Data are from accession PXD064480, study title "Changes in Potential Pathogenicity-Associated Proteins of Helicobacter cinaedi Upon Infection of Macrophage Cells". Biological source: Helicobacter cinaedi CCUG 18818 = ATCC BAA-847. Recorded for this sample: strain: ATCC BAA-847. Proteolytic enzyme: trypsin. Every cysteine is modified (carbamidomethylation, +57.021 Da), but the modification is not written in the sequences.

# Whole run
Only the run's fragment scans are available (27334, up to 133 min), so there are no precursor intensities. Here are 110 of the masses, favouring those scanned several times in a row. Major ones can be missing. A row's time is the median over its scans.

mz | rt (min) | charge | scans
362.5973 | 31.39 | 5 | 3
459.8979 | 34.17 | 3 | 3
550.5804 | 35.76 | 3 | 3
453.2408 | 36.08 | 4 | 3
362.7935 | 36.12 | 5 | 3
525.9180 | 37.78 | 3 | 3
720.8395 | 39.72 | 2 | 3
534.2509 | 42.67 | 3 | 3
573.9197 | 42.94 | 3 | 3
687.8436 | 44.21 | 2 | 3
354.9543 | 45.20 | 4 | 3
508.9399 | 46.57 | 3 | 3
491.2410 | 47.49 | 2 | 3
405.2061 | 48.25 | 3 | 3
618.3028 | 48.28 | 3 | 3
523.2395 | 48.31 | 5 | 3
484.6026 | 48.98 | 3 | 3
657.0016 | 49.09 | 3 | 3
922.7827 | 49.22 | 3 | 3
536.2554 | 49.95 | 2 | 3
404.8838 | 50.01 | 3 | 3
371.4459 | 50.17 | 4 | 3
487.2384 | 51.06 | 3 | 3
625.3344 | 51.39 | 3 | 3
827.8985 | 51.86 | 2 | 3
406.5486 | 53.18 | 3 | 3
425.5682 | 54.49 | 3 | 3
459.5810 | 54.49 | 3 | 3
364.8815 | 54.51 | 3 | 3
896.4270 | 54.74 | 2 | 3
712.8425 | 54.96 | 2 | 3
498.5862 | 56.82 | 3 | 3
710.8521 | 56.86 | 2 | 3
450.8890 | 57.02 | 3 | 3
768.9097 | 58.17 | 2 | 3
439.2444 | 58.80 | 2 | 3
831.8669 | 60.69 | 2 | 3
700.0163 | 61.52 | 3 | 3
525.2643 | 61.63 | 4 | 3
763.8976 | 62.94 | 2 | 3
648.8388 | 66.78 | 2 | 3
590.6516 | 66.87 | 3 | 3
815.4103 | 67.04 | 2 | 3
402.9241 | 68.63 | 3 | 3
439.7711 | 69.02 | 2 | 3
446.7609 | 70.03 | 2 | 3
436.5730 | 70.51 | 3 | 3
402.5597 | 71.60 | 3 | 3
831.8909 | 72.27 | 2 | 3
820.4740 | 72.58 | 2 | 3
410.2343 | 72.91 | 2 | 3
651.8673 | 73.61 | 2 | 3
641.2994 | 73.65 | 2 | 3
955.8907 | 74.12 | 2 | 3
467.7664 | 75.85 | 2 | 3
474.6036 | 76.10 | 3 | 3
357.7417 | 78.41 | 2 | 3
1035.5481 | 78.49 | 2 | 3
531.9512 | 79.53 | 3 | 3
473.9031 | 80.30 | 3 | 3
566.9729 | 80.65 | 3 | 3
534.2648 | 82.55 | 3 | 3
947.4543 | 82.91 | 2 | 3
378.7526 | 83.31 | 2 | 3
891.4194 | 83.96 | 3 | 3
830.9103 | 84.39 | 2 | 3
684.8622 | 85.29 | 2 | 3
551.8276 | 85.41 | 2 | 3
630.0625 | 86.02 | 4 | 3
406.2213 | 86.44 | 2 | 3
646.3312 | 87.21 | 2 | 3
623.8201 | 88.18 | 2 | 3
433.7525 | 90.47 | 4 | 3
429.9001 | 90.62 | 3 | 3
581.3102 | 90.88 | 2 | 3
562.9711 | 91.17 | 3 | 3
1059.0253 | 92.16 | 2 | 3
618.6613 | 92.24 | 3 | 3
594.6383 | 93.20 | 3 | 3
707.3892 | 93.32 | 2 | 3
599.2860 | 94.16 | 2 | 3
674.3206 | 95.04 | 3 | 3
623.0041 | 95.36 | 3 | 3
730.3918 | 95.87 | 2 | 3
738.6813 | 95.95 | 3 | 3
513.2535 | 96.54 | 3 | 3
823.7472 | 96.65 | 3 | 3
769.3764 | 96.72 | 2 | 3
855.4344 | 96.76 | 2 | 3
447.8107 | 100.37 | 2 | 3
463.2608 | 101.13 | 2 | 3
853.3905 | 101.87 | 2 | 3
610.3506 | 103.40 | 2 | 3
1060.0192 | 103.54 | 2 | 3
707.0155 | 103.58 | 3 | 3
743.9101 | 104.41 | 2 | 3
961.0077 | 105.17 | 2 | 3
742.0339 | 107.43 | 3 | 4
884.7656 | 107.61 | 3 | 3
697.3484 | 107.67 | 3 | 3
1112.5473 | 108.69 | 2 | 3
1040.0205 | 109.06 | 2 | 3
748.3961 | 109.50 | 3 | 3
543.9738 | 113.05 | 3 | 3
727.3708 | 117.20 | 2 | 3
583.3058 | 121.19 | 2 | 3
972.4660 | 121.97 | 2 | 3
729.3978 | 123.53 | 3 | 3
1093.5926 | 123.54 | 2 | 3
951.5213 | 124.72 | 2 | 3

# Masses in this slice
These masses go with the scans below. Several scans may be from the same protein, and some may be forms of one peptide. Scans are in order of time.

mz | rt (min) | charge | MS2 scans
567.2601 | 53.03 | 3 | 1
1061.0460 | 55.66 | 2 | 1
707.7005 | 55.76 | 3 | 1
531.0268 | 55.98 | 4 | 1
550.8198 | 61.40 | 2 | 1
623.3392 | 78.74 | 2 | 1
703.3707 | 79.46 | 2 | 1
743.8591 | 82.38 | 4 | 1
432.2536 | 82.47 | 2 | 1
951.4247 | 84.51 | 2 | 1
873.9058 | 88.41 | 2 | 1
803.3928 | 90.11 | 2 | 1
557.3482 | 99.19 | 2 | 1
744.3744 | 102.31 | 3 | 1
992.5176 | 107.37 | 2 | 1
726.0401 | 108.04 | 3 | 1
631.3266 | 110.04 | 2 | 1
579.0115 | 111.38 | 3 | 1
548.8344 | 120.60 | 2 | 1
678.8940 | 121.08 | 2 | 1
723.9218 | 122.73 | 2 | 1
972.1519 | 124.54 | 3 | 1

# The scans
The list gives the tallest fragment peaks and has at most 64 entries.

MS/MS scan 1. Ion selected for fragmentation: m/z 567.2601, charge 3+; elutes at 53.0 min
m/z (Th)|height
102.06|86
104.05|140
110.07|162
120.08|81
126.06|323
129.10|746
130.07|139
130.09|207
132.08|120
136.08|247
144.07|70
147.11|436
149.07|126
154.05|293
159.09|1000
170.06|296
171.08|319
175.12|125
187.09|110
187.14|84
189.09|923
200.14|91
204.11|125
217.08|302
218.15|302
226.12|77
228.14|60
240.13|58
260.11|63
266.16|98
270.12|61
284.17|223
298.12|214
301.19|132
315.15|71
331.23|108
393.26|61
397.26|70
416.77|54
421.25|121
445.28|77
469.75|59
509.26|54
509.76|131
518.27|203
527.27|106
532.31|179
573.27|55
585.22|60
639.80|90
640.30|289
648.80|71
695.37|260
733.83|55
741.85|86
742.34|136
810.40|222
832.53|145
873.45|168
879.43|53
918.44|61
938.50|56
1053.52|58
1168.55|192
Peak assignments: -
Ranking: unidentified

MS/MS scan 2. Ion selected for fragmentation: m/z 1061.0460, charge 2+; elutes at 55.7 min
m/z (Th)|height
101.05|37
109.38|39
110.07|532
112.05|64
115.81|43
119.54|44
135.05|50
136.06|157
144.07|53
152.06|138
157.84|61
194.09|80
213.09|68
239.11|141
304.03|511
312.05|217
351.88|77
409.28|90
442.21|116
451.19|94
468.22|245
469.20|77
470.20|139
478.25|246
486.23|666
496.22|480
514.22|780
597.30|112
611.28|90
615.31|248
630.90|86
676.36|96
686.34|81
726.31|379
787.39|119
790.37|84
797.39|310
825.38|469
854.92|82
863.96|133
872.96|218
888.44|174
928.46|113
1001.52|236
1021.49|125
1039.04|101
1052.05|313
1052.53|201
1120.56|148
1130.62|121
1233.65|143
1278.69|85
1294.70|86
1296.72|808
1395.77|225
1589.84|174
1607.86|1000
Peak assignments:
478.25: y4
615.31: y5 +H
686.34: y6 +A
787.39: y7 +T
888.44: y8 +T
1001.52: y9 +I
1296.72: y12 +PVV
1395.77: y13 +V
1607.86: y15 +PD
514.22: b5
611.28: b6 +P
726.31: b7 +D
825.38: b8 +V
1021.49: b10 +PV
1120.56: b11 +V
1233.65: b12 +I
872.96: b17(2+)
597.30: y5-H2O
1278.69: y12-H2O
1589.84: y15-H2O
863.96: y16-H2O(2+)
496.22: b5-H2O
928.46: b18-H2O(2+)
486.23: a5
1052.05: p-H2O(2+)
1052.53: p-NH3(2+)
213.09: internal PD
239.11: internal TH
451.19: internal THPD
469.20: internal HTET
110.07: imm. H
Ranking:
1) TSSTHPDVPVVITTAHTETK, firm, 99%
Source protein: Two-component system response regulator (HCBAA847_1161, A0AAI8QH59)

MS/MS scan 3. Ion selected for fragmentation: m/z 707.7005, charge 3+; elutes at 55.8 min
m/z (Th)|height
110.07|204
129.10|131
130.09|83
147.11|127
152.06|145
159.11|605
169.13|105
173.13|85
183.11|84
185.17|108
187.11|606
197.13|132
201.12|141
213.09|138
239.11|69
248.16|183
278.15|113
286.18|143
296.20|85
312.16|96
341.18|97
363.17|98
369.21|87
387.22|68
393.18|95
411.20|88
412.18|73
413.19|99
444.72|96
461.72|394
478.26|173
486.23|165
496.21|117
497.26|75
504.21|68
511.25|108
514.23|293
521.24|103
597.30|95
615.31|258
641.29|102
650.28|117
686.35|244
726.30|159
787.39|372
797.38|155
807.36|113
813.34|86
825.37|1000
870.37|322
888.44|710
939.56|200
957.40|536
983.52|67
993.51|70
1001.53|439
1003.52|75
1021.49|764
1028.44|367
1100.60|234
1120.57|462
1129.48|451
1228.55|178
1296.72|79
Same neutral mass as scan 2, at another charge and at about the same time. Recurring here: scan 2's b11, y4, y5, y6, y7, y8, y9 and y12.
Peak assignments:
147.11: y1 +K
248.16: y2 +T
478.26: y4 +TE
615.31: y5 +H
686.35: y6 +A
787.39: y7 +T
888.44: y8 +T
444.72: y8(2+)
1001.53: y9 +I
1100.60: y10 +V
1296.72: y12 +PV
514.23: b5
726.30: b7 +PD
825.37: b8 +V
413.19: b8(2+)
461.72: b9(2+) +P
1021.49: b10 +V
511.25: b10(2+)
1120.57: b11 +V
129.10: y1-H2O
130.09: y1-NH3
597.30: y5-H2O
983.52: y9-H2O
496.21: b5-H2O
807.36: b8-H2O
486.23: a5
797.38: a8
993.51: a10
169.13: internal VP-CO
197.13: internal VP
213.09: internal PD
239.11: internal TH
296.20: internal VPV
312.16: internal PDV
411.20: internal TTAH
110.07: imm. H
Ranking:
1) TSSTHPDVPVVITTAHTETK, firm, 99%
Source protein: Two-component system response regulator (HCBAA847_1161, A0AAI8QH59)
Probably co-isolated: SVVTASGYEQDMK [z=2] - b2 187.11, y2 278.15, b3 286.18, b4 387.22, y3 393.18, y4 521.24, y5 650.28, y6 813.34, y7 870.37, y8 957.40, y9 1028.44, y10 1129.48, y11 1228.55

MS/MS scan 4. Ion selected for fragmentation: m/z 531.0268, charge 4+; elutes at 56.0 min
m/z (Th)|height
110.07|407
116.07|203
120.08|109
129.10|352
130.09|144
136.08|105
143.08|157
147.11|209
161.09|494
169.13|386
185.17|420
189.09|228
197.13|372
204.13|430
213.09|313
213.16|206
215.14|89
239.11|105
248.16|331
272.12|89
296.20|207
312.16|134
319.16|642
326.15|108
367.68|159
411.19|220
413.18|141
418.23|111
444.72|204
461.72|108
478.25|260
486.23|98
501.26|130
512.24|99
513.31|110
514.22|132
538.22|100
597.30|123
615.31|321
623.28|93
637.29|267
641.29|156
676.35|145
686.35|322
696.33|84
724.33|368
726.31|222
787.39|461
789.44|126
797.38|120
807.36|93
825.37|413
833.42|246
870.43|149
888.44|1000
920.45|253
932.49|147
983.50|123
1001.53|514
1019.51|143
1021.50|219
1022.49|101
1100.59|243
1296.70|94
Same neutral mass as scan 2, at another charge and at about the same time. Recurring here: that scan's b8, b10, y4, y5, y6, y7, y8 and y9.
Peak assignments:
147.11: y1 +K
248.16: y2 +T
478.25: y4 +TE
615.31: y5 +H
686.35: y6 +A
787.39: y7 +T
888.44: y8 +T
444.72: y8(2+)
1001.53: y9 +I
501.26: y9(2+)
1100.59: y10 +V
189.09: b2 +TS
726.31: b7
825.37: b8 +V
461.72: b9(2+) +P
1021.50: b10 +V
129.10: y1-H2O
130.09: y1-NH3
116.07: y2-NH3(2+)
597.30: y5-H2O
870.43: y8-H2O
807.36: b8-H2O
161.09: a2
797.38: a8
169.13: internal VP-CO
185.17: internal VI-CO
197.13: internal VP
213.09: internal PD
213.16: internal VI
215.14: internal IT
239.11: internal TH
296.20: internal VPV
312.16: internal PDV
326.15: internal STH
413.18: internal SSTH
110.07: imm. H
Ranking:
1) TSSTHPDVPVVITTAHTETK, firm, 99%
Source protein: Two-component system response regulator (HCBAA847_1161, A0AAI8QH59)

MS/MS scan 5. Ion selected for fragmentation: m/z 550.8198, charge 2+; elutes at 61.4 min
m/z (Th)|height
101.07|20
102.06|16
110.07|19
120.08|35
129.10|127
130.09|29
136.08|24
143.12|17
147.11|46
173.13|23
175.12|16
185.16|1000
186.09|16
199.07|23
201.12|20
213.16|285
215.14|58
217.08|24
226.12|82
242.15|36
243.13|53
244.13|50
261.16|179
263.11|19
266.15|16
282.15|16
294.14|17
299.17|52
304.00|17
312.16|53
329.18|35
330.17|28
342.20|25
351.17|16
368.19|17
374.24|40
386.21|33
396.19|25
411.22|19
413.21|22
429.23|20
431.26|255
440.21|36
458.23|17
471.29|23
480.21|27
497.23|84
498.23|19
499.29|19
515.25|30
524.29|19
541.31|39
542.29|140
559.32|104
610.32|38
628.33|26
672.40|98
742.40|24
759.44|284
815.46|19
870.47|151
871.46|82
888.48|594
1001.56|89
Peak assignments:
147.11: y1 +K
261.16: y2 +N
374.24: y3 +L
431.26: y4 +G
559.32: y5 +Q
672.40: y6 +L
759.44: y7 +S
888.48: y8 +E
1001.56: y9 +I
213.16: b2 +VI
342.20: b3 +E
429.23: b4 +S
129.10: y1-H2O
130.09: y1-NH3
244.13: y2-NH3
542.29: y5-NH3
870.47: y8-H2O
871.46: y8-NH3
411.22: b4-H2O
185.16: a2
173.13: internal SL-CO
186.09: internal QG
199.07: internal ES-H2O
201.12: internal SL
215.14: internal IE-CO
217.08: internal ES
242.15: internal LQ
243.13: internal IE
299.17: internal LQG
312.16: internal IES-H2O
329.18: internal SLQ
330.17: internal IES
386.21: internal SLQG
413.21: internal QGLN
458.23: internal ESLQ
101.07: imm. Q
102.06: imm. E
Ranking:
1) VIESLQGLNK, firm, 99%
Source protein: Uncharacterized protein (HCBAA847_0036, A0AAI8MKL9)

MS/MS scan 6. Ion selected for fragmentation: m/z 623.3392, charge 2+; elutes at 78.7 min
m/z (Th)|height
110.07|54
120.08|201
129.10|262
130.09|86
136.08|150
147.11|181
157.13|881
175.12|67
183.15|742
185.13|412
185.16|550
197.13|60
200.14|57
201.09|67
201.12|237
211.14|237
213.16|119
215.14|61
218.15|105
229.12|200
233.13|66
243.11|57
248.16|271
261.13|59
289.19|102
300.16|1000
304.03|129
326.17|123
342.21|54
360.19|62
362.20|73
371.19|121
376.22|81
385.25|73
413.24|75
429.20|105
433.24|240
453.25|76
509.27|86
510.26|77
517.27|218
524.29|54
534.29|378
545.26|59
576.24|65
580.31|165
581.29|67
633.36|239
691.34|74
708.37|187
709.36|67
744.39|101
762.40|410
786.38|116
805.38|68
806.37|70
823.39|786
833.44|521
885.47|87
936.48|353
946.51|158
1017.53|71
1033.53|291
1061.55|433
Peak assignments:
147.11: y1 +K
218.15: y2 +A
289.19: y3 +A
376.22: y4 +S
433.24: y5 +G
534.29: y6 +T
633.36: y7 +V
762.40: y8 +E
833.44: y9 +A
946.51: y10 +L
1061.55: y11 +D
185.13: b2 +AI
300.16: b3 +D
413.24: b4 +L
129.10: y1-H2O
130.09: y1-NH3
200.14: y2-H2O
201.12: y2-NH3
744.39: y8-H2O
157.13: a2
385.25: a4
201.09: internal AE
229.12: internal ID
429.20: internal DLAE
Ranking:
1) AIDLAEVTGSAAK, firm, 99%
Source protein: Basal-body rod modification protein FlgD (flgD, A0AAI8MNT3)

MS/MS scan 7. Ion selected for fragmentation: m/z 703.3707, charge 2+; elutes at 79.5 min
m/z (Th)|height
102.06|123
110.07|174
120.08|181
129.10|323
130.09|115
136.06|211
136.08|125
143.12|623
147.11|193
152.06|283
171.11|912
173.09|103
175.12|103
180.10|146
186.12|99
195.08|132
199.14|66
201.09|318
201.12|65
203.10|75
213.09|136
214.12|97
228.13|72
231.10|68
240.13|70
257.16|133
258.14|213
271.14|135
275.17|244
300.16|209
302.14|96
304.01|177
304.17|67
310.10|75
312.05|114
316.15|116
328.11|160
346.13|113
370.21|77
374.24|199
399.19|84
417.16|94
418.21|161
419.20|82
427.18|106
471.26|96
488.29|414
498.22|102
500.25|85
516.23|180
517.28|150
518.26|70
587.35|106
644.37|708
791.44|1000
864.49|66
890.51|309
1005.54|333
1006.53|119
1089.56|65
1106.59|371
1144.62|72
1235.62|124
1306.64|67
Peak assignments:
147.11: y1 +K
275.17: y2 +Q
374.24: y3 +V
488.29: y4 +N
587.35: y5 +V
644.37: y6 +G
791.44: y7 +F
890.51: y8 +V
1005.54: y9 +D
1106.59: y10 +T
1235.62: y11 +E
1306.64: y12 +A
171.11: b2 +VA
300.16: b3 +E
516.23: b5 +TD
129.10: y1-H2O
130.09: y1-NH3
257.16: y2-H2O
258.14: y2-NH3
471.26: y4-NH3
1089.56: y10-NH3
498.22: b5-H2O
143.12: a2
173.09: internal AE-CO
186.12: internal VN-CO
201.09: internal AE
203.10: internal ET-CO
213.09: internal ET-H2O
214.12: internal VN
228.13: internal VQ
231.10: internal ET
271.14: internal GVN
302.14: internal AET
304.17: internal VFG
316.15: internal TDV
328.11: internal ETD-H2O
346.13: internal ETD
370.21: internal GVNV
417.16: internal AETD
418.21: internal FGVN
102.06: imm. E
120.08: imm. F
Ranking:
1) VAETDVFGVNVQK, firm, 99%
Source protein: Basal-body rod modification protein FlgD (flgD, A0AAI8MNT3)

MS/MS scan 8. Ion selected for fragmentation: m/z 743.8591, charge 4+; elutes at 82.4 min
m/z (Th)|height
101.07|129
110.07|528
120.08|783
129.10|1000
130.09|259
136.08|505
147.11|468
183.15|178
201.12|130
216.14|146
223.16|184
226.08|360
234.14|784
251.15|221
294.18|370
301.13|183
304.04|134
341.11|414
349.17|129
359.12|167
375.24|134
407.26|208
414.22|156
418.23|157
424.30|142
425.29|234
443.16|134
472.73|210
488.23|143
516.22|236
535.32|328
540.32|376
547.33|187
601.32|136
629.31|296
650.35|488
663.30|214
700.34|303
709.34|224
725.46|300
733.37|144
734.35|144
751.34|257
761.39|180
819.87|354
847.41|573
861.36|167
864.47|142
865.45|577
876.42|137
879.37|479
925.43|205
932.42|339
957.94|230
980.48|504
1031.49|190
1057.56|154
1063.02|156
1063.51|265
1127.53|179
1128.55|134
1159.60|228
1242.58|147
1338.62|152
Peak assignments: -
Ranking: no reliable match

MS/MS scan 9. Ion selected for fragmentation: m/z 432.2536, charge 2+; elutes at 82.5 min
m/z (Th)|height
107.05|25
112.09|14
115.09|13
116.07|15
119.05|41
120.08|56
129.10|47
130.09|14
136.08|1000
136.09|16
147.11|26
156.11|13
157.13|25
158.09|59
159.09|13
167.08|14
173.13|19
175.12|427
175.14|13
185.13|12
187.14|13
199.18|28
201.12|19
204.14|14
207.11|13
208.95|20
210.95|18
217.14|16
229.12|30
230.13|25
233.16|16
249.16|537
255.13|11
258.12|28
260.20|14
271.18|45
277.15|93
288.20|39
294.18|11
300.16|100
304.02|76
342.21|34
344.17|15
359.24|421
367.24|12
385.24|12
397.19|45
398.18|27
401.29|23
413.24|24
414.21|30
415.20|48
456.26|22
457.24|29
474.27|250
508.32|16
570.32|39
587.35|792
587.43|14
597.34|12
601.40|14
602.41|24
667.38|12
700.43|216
Peak assignments:
175.12: y1 +R
288.20: y2 +I
359.24: y3 +A
474.27: y4 +D
587.35: y5 +L
294.18: y5(2+)
700.43: y6 +L
277.15: b2 +YL
158.09: y1-NH3
271.18: y2-NH3
342.21: y3-NH3
457.24: y4-NH3
570.32: y5-NH3
249.16: a2
157.13: internal AI-CO
185.13: internal AI
201.12: internal LD-CO
229.12: internal LD
300.16: internal LDA
413.24: internal LLDA
112.09: imm. R-NH3
136.08: imm. Y
Ranking:
1) YLLDAIR, firm, 99%
Source protein: Two-component system response regulator (HCBAA847_1161, A0AAI8QH59)

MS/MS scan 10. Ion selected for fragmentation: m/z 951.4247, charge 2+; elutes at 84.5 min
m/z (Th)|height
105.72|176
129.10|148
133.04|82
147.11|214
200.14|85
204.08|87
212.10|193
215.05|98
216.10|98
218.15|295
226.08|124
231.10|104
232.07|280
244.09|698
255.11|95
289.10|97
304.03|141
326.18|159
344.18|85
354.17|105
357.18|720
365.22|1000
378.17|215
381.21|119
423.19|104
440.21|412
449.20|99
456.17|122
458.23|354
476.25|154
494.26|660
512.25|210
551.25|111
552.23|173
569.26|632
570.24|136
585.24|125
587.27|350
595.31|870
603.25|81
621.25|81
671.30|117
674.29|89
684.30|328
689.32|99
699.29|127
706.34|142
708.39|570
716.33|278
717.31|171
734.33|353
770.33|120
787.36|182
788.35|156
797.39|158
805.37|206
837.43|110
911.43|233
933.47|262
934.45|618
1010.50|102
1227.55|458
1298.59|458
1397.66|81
Peak assignments: -
Ranking: unknown

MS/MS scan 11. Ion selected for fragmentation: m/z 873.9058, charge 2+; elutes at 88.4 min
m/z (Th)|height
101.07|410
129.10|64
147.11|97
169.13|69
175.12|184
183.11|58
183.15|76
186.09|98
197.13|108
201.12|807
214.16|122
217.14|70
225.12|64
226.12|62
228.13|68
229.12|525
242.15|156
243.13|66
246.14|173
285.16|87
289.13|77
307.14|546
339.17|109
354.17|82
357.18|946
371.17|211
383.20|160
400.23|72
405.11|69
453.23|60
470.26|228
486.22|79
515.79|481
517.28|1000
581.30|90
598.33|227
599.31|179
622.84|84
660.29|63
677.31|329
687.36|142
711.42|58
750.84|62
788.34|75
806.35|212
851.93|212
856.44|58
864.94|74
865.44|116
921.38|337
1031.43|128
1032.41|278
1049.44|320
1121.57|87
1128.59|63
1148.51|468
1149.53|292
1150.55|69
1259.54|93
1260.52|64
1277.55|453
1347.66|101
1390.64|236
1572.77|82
Peak assignments:
147.11: y1 +K
307.14: y2 +C
517.28: y4 +PI
677.31: y5 +C
806.35: y6 +E
921.38: y7 +D
1049.44: y8 +Q
1148.51: y9 +V
1277.55: y10 +E
1390.64: y11 +I
229.12: b2 +DL
357.18: b3 +Q
470.26: b4 +I
599.31: b5 +E
129.10: y1-H2O
289.13: y2-H2O
660.29: y5-NH3
788.34: y6-H2O
1031.43: y8-H2O
1032.41: y8-NH3
1259.54: y10-H2O
1260.52: y10-NH3
750.84: y12-H2O(2+)
339.17: b3-H2O
453.23: b4-NH3
201.12: a2
214.16: internal LQ-CO
225.12: internal IE-H2O
228.13: internal VQ
242.15: internal LQ
243.13: internal IE
371.17: internal CPI
405.11: internal DEC
101.07: imm. Q
Ranking:
1) DLQIEVQDECPICK, firm, 99%
Source protein: Uncharacterized protein (HCBAA847_0036, A0AAI8MKL9)
Probably co-isolated: LMEEVDRYIPTPQR [z=2] - y1 175.12, y3 400.23, y5 598.33, y6 711.42, b11 1347.66, b13 1572.77

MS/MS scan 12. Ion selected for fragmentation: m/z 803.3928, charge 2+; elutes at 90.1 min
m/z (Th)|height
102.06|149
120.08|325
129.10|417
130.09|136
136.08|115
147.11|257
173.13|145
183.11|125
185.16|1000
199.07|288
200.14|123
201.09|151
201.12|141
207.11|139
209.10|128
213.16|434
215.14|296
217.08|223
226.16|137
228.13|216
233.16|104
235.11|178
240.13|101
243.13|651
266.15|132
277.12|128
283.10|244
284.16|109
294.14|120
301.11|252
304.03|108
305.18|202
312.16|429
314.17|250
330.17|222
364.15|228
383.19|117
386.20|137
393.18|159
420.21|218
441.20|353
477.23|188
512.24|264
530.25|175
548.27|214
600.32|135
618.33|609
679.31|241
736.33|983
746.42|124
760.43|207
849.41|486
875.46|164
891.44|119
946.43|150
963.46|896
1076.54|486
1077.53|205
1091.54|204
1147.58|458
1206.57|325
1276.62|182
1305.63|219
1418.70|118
Peak assignments:
147.11: y1 +K
305.18: y3 +SA
420.21: y4 +D
548.27: y5 +Q
679.31: y6 +M
736.33: y7 +G
849.41: y8 +L
963.46: y9 +N
1076.54: y10 +L
1147.58: y11 +A
1276.62: y12 +E
217.08: b2 +ES
330.17: b3 +L
530.25: b5 +EA
129.10: y1-H2O
130.09: y1-NH3
200.14: y2-H2O
201.12: y2-NH3
946.43: y9-NH3
199.07: b2-H2O
312.16: b3-H2O
441.20: b4-H2O
512.24: b5-H2O
102.06: a1
201.09: internal EA
215.14: internal LE-CO
228.13: internal LN
243.13: internal LE
314.17: internal LEA
Ranking:
1) ESLEALNLGMQDSAK, firm, 99%
Source protein: Basal-body rod modification protein FlgD (flgD, A0AAI8MNT3)

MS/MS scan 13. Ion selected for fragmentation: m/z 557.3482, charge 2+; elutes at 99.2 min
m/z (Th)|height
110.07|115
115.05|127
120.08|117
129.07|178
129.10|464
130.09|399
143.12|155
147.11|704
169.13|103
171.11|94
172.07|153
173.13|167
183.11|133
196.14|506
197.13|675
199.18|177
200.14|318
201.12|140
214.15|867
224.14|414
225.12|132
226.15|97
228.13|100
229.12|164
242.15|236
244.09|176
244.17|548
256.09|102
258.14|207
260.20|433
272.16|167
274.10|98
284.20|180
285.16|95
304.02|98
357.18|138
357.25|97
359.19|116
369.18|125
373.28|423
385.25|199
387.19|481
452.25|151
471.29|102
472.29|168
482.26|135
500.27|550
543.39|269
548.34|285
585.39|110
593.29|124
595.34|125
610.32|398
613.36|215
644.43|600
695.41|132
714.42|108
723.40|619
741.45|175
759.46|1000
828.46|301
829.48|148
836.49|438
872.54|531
Peak assignments:
147.11: y1 +K
260.20: y2 +I
373.28: y3 +L
543.39: y5 +GI
644.43: y6 +T
759.46: y7 +D
872.54: y8 +I
242.15: b2 +QL
129.10: y1-H2O
130.09: y1-NH3
741.45: y7-H2O
224.14: b2-H2O
225.12: b2-NH3
452.25: b4-H2O
610.32: b6-H2O
723.40: b7-H2O
836.49: b8-H2O
214.15: a2
548.34: p-H2O(2+)
143.12: internal GI-CO
171.11: internal GI
201.12: internal ID-CO
229.12: internal ID
256.09: internal DTG-H2O
272.16: internal TGI
274.10: internal DTG
284.20: internal GIL
385.25: internal TGIL
387.19: internal IDTG
Ranking:
1) QLIDTGILIK, firm, 99%
Source protein: Two-component system response regulator (HCBAA847_1161, A0AAI8QH59)

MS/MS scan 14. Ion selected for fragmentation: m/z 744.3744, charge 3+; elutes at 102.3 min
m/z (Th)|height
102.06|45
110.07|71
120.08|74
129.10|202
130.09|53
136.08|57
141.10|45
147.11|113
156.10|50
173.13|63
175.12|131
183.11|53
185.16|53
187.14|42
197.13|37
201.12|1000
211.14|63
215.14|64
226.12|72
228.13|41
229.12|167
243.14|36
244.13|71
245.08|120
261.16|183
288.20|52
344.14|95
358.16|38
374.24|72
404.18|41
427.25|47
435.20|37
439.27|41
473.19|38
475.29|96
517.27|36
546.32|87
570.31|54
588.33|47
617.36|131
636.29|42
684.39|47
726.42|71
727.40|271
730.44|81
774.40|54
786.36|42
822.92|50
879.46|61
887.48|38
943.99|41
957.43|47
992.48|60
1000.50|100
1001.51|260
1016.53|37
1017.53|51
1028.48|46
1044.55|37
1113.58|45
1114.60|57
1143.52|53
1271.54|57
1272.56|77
Peak assignments: -
Ranking: none found

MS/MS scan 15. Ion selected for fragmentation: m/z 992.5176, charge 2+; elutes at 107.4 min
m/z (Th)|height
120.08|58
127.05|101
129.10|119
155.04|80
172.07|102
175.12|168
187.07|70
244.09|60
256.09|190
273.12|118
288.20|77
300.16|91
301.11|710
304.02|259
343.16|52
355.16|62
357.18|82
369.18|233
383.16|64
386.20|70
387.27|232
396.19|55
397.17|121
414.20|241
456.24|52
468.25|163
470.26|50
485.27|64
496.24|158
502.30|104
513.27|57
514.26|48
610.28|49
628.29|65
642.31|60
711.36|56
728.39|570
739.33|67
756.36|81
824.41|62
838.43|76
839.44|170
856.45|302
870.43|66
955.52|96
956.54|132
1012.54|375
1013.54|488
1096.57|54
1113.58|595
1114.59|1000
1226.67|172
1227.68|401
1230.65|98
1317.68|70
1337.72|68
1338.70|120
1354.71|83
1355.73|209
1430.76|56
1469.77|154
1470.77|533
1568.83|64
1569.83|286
Peak assignments: -
Ranking: no peptide assigned
Several fragments fit a peptide of similar m/z: NGEIVDQITGVQPEDVIR [z=2] - b2 172.07, y1 175.12, y2 288.20, b3 301.11, y3 387.27, b4 414.20, y4 502.30, b5 513.27, b6 628.29, y6 728.39, y7 856.45, y8 955.52, y9 1012.54, y10 1113.58, y11 1226.67, y14 1568.83

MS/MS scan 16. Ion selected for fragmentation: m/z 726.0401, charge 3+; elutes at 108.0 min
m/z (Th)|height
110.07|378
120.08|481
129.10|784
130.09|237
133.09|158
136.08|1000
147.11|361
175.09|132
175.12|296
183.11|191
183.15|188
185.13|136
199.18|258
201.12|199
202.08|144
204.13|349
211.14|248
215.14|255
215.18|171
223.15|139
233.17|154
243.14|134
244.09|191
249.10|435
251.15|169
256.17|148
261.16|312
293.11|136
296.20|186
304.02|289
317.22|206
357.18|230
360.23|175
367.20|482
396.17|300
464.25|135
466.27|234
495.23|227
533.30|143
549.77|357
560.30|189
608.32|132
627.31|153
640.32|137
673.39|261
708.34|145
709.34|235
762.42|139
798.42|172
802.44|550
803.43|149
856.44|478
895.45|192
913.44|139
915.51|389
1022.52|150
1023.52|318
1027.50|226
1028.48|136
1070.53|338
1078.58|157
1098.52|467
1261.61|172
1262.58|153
Peak assignments:
147.11: y1 +K
204.13: y2 +G
317.22: y3 +I
560.30: y5 +NE
673.39: y6 +I
802.44: y7 +E
915.51: y8 +I
1078.58: y9 +Y
640.32: b5
913.44: b8 +SVS
1027.50: b9 +N
1098.52: b10 +A
549.77: b10(2+)
1261.61: b11 +Y
129.10: y1-H2O
130.09: y1-NH3
709.34: b6-H2O
895.45: b8-H2O
1070.53: a10
357.18: internal EIN
136.08: imm. Y
Ranking:
1) RPAWESVSNAYIEINEIGK, firm, 99%
Source protein: Type VI secretion system (T6SS), amidase effector protein 4 (HCBAA847_1560, A0AAI8QHG7)

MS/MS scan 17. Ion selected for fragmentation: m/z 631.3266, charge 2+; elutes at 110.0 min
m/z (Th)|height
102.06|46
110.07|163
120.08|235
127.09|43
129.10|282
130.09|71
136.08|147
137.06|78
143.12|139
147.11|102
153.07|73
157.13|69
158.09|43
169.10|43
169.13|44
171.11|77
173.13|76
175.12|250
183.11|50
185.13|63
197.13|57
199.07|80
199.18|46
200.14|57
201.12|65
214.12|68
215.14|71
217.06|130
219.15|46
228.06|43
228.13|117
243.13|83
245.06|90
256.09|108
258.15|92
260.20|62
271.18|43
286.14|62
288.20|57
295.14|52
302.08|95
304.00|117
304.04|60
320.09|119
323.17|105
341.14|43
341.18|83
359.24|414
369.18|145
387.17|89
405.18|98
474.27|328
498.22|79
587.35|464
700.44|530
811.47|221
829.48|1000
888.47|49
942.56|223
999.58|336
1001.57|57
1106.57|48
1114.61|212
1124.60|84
Peak assignments:
175.12: y1 +R
288.20: y2 +I
359.24: y3 +A
474.27: y4 +D
587.35: y5 +I
700.44: y6 +L
829.48: y7 +E
942.56: y8 +I
999.58: y9 +G
1114.61: y10 +N[Deamidated]
320.09: b3 +M[Oxidation]N[Deamidated]G
158.09: y1-NH3
271.18: y2-NH3
811.47: y7-H2O
199.07: b2-CH4SO
245.06: b2-H2O
256.09: b3-CH4SO
302.08: b3-H2O
369.18: b4-CH4SO
498.22: b5-CH4SO
143.12: internal GI-CO
157.13: internal AI-CO
171.11: internal GI
185.13: internal AI
215.14: internal IE-CO
243.13: internal IE
286.14: internal N[Deamidated]GI
102.06: imm. E
Ranking:
1) M[Oxidation]N[Deamidated]GIELIDAIR, firm, 99%
Source protein: Two-component system response regulator (HCBAA847_1161, A0AAI8QH59)

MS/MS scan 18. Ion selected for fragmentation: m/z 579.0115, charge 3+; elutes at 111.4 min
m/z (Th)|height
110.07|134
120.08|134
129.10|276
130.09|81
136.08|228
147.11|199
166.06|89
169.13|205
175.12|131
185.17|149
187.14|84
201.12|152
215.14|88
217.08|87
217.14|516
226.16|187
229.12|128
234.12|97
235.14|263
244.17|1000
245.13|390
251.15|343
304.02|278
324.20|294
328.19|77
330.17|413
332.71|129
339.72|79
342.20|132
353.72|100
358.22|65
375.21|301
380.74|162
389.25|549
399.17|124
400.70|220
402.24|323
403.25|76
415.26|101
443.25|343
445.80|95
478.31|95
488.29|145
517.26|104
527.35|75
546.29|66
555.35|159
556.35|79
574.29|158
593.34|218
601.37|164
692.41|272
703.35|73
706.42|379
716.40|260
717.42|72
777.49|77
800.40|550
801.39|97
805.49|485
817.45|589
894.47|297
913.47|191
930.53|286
Peak assignments:
147.11: y1 +K
244.17: y2 +P
375.21: y3 +M
488.29: y4 +L
601.37: y5 +I
716.40: y6 +D
817.45: y7 +T
930.53: y8 +I
251.15: b2 +LH
478.31: b4 +KV
593.34: b5 +D
706.42: b6 +L
353.72: b6(2+)
805.49: b7 +V
403.25: b7(2+)
129.10: y1-H2O
130.09: y1-NH3
226.16: y2-H2O
777.49: a7
328.19: internal VDL
330.17: internal ITD
342.20: internal DIL
443.25: internal ITDI
110.07: imm. H
Ranking:
1) LHKVDLVITDILMPK, firm, 99%
Source protein: Two-component system response regulator (HCBAA847_1161, A0AAI8QH59)

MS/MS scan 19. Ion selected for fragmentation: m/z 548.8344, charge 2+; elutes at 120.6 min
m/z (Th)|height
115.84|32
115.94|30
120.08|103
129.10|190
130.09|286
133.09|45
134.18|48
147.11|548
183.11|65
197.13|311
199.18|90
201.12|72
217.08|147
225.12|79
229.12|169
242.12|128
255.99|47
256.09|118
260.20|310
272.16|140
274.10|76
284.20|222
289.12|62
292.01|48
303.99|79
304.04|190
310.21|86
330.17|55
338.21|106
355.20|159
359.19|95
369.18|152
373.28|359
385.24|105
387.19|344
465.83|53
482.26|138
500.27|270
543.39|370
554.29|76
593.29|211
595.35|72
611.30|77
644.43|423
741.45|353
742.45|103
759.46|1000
Against scan 13, the neutral mass is about 17.03 Da lighter. Shared peaks include that scan's y1, y2, y3, y5, y6 and y7. Moved by the same mass: scan 13's b2 to 225.12.
Peak assignments:
147.11: y1 +K
260.20: y2 +I
373.28: y3 +L
543.39: y5 +GI
644.43: y6 +T
759.46: y7 +D
225.12: b2 +[Gln->pyro-Glu]-QL
338.21: b3 +I
554.29: b5 +DT
611.30: b6 +G
129.10: y1-H2O
130.09: y1-NH3
741.45: y7-H2O
593.29: b6-H2O
197.13: a2
310.21: a3
201.12: internal ID-CO
217.08: internal DT
229.12: internal ID
256.09: internal DTG-H2O
272.16: internal TGI
274.10: internal DTG
284.20: internal GIL
330.17: internal IDT
385.24: internal TGIL
387.19: internal IDTG
Ranking:
1) [Gln->pyro-Glu]-QLIDTGILIK, firm, 99%
Source protein: Two-component system response regulator (HCBAA847_1161, A0AAI8QH59)

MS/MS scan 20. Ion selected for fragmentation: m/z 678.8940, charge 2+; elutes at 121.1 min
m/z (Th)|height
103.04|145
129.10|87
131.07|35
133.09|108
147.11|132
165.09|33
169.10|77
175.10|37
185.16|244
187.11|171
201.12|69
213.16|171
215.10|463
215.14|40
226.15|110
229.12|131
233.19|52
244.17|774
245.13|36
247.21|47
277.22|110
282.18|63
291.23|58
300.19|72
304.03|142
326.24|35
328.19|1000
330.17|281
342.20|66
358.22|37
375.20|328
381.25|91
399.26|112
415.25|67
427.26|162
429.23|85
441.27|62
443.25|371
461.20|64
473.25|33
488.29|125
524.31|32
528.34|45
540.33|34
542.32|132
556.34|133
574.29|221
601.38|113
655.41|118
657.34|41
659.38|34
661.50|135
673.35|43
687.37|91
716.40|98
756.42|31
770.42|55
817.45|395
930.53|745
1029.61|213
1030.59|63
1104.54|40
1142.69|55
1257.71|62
Relative to scan 18, this peptide measures about 378.24 Da lighter. Recurring here: scan 18's y1, y2, y3, y4, y5, y6, y7 and y8. Shifted by that mass: scan 18's b5 to 215.10 (b2 here), b6 to 328.19 (b3 here), b7 to 427.26 (b4 here).
Peak assignments:
147.11: y1 +K
244.17: y2 +P
375.20: y3 +M
488.29: y4 +L
601.38: y5 +I
716.40: y6 +D
817.45: y7 +T
930.53: y8 +I
1029.61: y9 +V
1142.69: y10 +L
1257.71: y11 +D
215.10: b2 +VD
328.19: b3 +L
427.26: b4 +V
540.33: b5 +I
756.42: b7 +TD
129.10: y1-H2O
226.15: y2-H2O
187.11: a2
300.19: a3
399.26: a4
185.16: internal LV-CO
201.12: internal DL-CO
213.16: internal LV
215.14: internal IT
229.12: internal DL
245.13: internal LM
326.24: internal LVI
330.17: internal ITD
342.20: internal DIL
358.22: internal ILM
429.23: internal VITD
441.27: internal DLVI
443.25: internal ITDI
Ranking:
1) VDLVITDILMPK, firm, 99%
Source protein: Two-component system response regulator (HCBAA847_1161, A0AAI8QH59)

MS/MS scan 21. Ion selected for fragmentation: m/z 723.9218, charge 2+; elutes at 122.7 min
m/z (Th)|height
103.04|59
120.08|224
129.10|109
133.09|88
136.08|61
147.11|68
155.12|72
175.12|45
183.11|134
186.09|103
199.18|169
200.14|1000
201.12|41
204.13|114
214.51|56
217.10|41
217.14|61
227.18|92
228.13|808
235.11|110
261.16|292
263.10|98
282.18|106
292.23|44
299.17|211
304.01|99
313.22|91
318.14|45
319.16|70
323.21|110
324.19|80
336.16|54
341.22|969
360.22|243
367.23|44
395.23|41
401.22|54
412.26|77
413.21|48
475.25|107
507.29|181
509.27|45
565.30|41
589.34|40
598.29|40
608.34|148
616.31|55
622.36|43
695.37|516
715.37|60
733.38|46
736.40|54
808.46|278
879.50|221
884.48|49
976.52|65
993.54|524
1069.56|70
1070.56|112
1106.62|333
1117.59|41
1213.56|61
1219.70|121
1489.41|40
Peak assignments:
147.11: y1 +K
204.13: y2 +G
261.16: y3 +G
360.22: y4 +V
507.29: y5 +F
608.34: y6 +T
695.37: y7 +S
808.46: y8 +I
879.50: y9 +A
993.54: y10 +N
1106.62: y11 +I
1219.70: y12 +L
228.13: b2 +NL
341.22: b3 +L
129.10: y1-H2O
323.21: b3-H2O
324.19: b3-NH3
200.14: a2
313.22: a3
183.11: internal IS-H2O
186.09: internal NA
199.18: internal LL-CO
201.12: internal IS
227.18: internal LL
299.17: internal INA
318.14: internal STF-H2O
336.16: internal STF
412.26: internal LINA
120.08: imm. F
Ranking:
1) NLLINAISTFVGGK, firm, 99%
Source protein: Two-component system response regulator (HCBAA847_1161, A0AAI8QH59)

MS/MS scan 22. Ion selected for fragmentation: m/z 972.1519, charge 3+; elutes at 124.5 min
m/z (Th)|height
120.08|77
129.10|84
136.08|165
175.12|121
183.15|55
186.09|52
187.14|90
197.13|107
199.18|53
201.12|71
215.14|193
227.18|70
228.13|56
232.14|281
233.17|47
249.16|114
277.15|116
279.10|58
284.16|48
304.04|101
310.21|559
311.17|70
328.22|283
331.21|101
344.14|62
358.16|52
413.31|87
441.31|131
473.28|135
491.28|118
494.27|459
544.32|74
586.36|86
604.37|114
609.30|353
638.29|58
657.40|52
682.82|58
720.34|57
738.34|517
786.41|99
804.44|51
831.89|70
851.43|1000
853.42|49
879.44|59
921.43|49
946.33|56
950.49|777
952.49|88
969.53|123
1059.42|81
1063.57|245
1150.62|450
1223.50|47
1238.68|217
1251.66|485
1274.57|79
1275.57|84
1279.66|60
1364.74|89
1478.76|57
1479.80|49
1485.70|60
Peak assignments:
175.12: y1 +R
232.14: y2 +G
331.21: y3 +V
494.27: y4 +Y
609.30: y5 +D
738.34: y6 +E
851.43: y7 +L
950.49: y8 +V
1063.57: y9 +L
1150.62: y10 +S
1251.66: y11 +T
1364.74: y12 +L
215.14: b2 +LT
328.22: b3 +I
441.31: b4 +L
604.37: b5 +Y
804.44: b7 +AE
197.13: b2-H2O
310.21: b3-H2O
586.36: b5-H2O
657.40: b6-H2O
187.14: a2
413.31: a4
186.09: internal AN
199.18: internal IL-CO
201.12: internal SL
227.18: internal IL
228.13: internal NL
249.16: internal LY-CO
277.15: internal LY
279.10: internal DY
358.16: internal LED
491.28: internal TILY
136.08: imm. Y
Ranking:
1) LTILYAEDDNDTANLTSLVLEDYVGR via the M+1 peak, firm, 99%
Source protein: Two-component system response regulator (HCBAA847_1161, A0AAI8QH59)

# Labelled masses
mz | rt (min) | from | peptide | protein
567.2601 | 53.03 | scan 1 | unknown | -
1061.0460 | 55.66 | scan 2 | TSSTHPDVPVVITTAHTETK | Two-component system response regulator (A0AAI8QH59)
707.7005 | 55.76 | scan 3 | TSSTHPDVPVVITTAHTETK | Two-component system response regulator (A0AAI8QH59)
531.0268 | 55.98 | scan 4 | TSSTHPDVPVVITTAHTETK | Two-component system response regulator (A0AAI8QH59)
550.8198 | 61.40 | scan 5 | VIESLQGLNK | Uncharacterized protein (A0AAI8MKL9)
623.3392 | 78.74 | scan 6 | AIDLAEVTGSAAK | flgD
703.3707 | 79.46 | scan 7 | VAETDVFGVNVQK | flgD
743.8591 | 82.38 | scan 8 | unknown | -
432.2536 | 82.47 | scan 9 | YLLDAIR | Two-component system response regulator (A0AAI8QH59)
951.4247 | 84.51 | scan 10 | unknown | -
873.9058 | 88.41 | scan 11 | DLQIEVQDECPICK | Uncharacterized protein (A0AAI8MKL9)
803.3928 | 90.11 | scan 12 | ESLEALNLGMQDSAK | flgD
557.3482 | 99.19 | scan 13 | QLIDTGILIK | Two-component system response regulator (A0AAI8QH59)
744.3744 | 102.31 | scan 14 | unknown | -
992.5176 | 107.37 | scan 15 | unknown | -
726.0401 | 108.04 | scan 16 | RPAWESVSNAYIEINEIGK | Type VI secretion system (T6SS), amidase effector protein 4 (A0AAI8QHG7)
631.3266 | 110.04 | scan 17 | M[Oxidation]N[Deamidated]GIELIDAIR | Two-component system response regulator (A0AAI8QH59)
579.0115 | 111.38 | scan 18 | LHKVDLVITDILMPK | Two-component system response regulator (A0AAI8QH59)
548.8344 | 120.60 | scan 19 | [Gln->pyro-Glu]-QLIDTGILIK | Two-component system response regulator (A0AAI8QH59)
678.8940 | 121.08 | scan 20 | VDLVITDILMPK | Two-component system response regulator (A0AAI8QH59)
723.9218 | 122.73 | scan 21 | NLLINAISTFVGGK | Two-component system response regulator (A0AAI8QH59)
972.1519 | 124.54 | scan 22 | LTILYAEDDNDTANLTSLVLEDYVGR via the M+1 peak | Two-component system response regulator (A0AAI8QH59)

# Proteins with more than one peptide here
- Scans 2, 3, 4, 9, 13, 17, 18, 19, 20, 21 and 22: 8 peptides of Two-component system response regulator (HCBAA847_1161, A0AAI8QH59). These scans cover residues 9-34, 50-102, 139-152 and 194-203 of its 229 residues.
- Scans 5 and 11: 2 peptides of Uncharacterized protein (HCBAA847_0036, A0AAI8MKL9). These scans cover residues 15-38 of its 83 residues.
- Scans 6, 7 and 12: 3 peptides of Basal-body rod modification protein FlgD (flgD, A0AAI8MNT3). These scans cover residues 2-14, 101-115 and 135-147 of its 273 residues.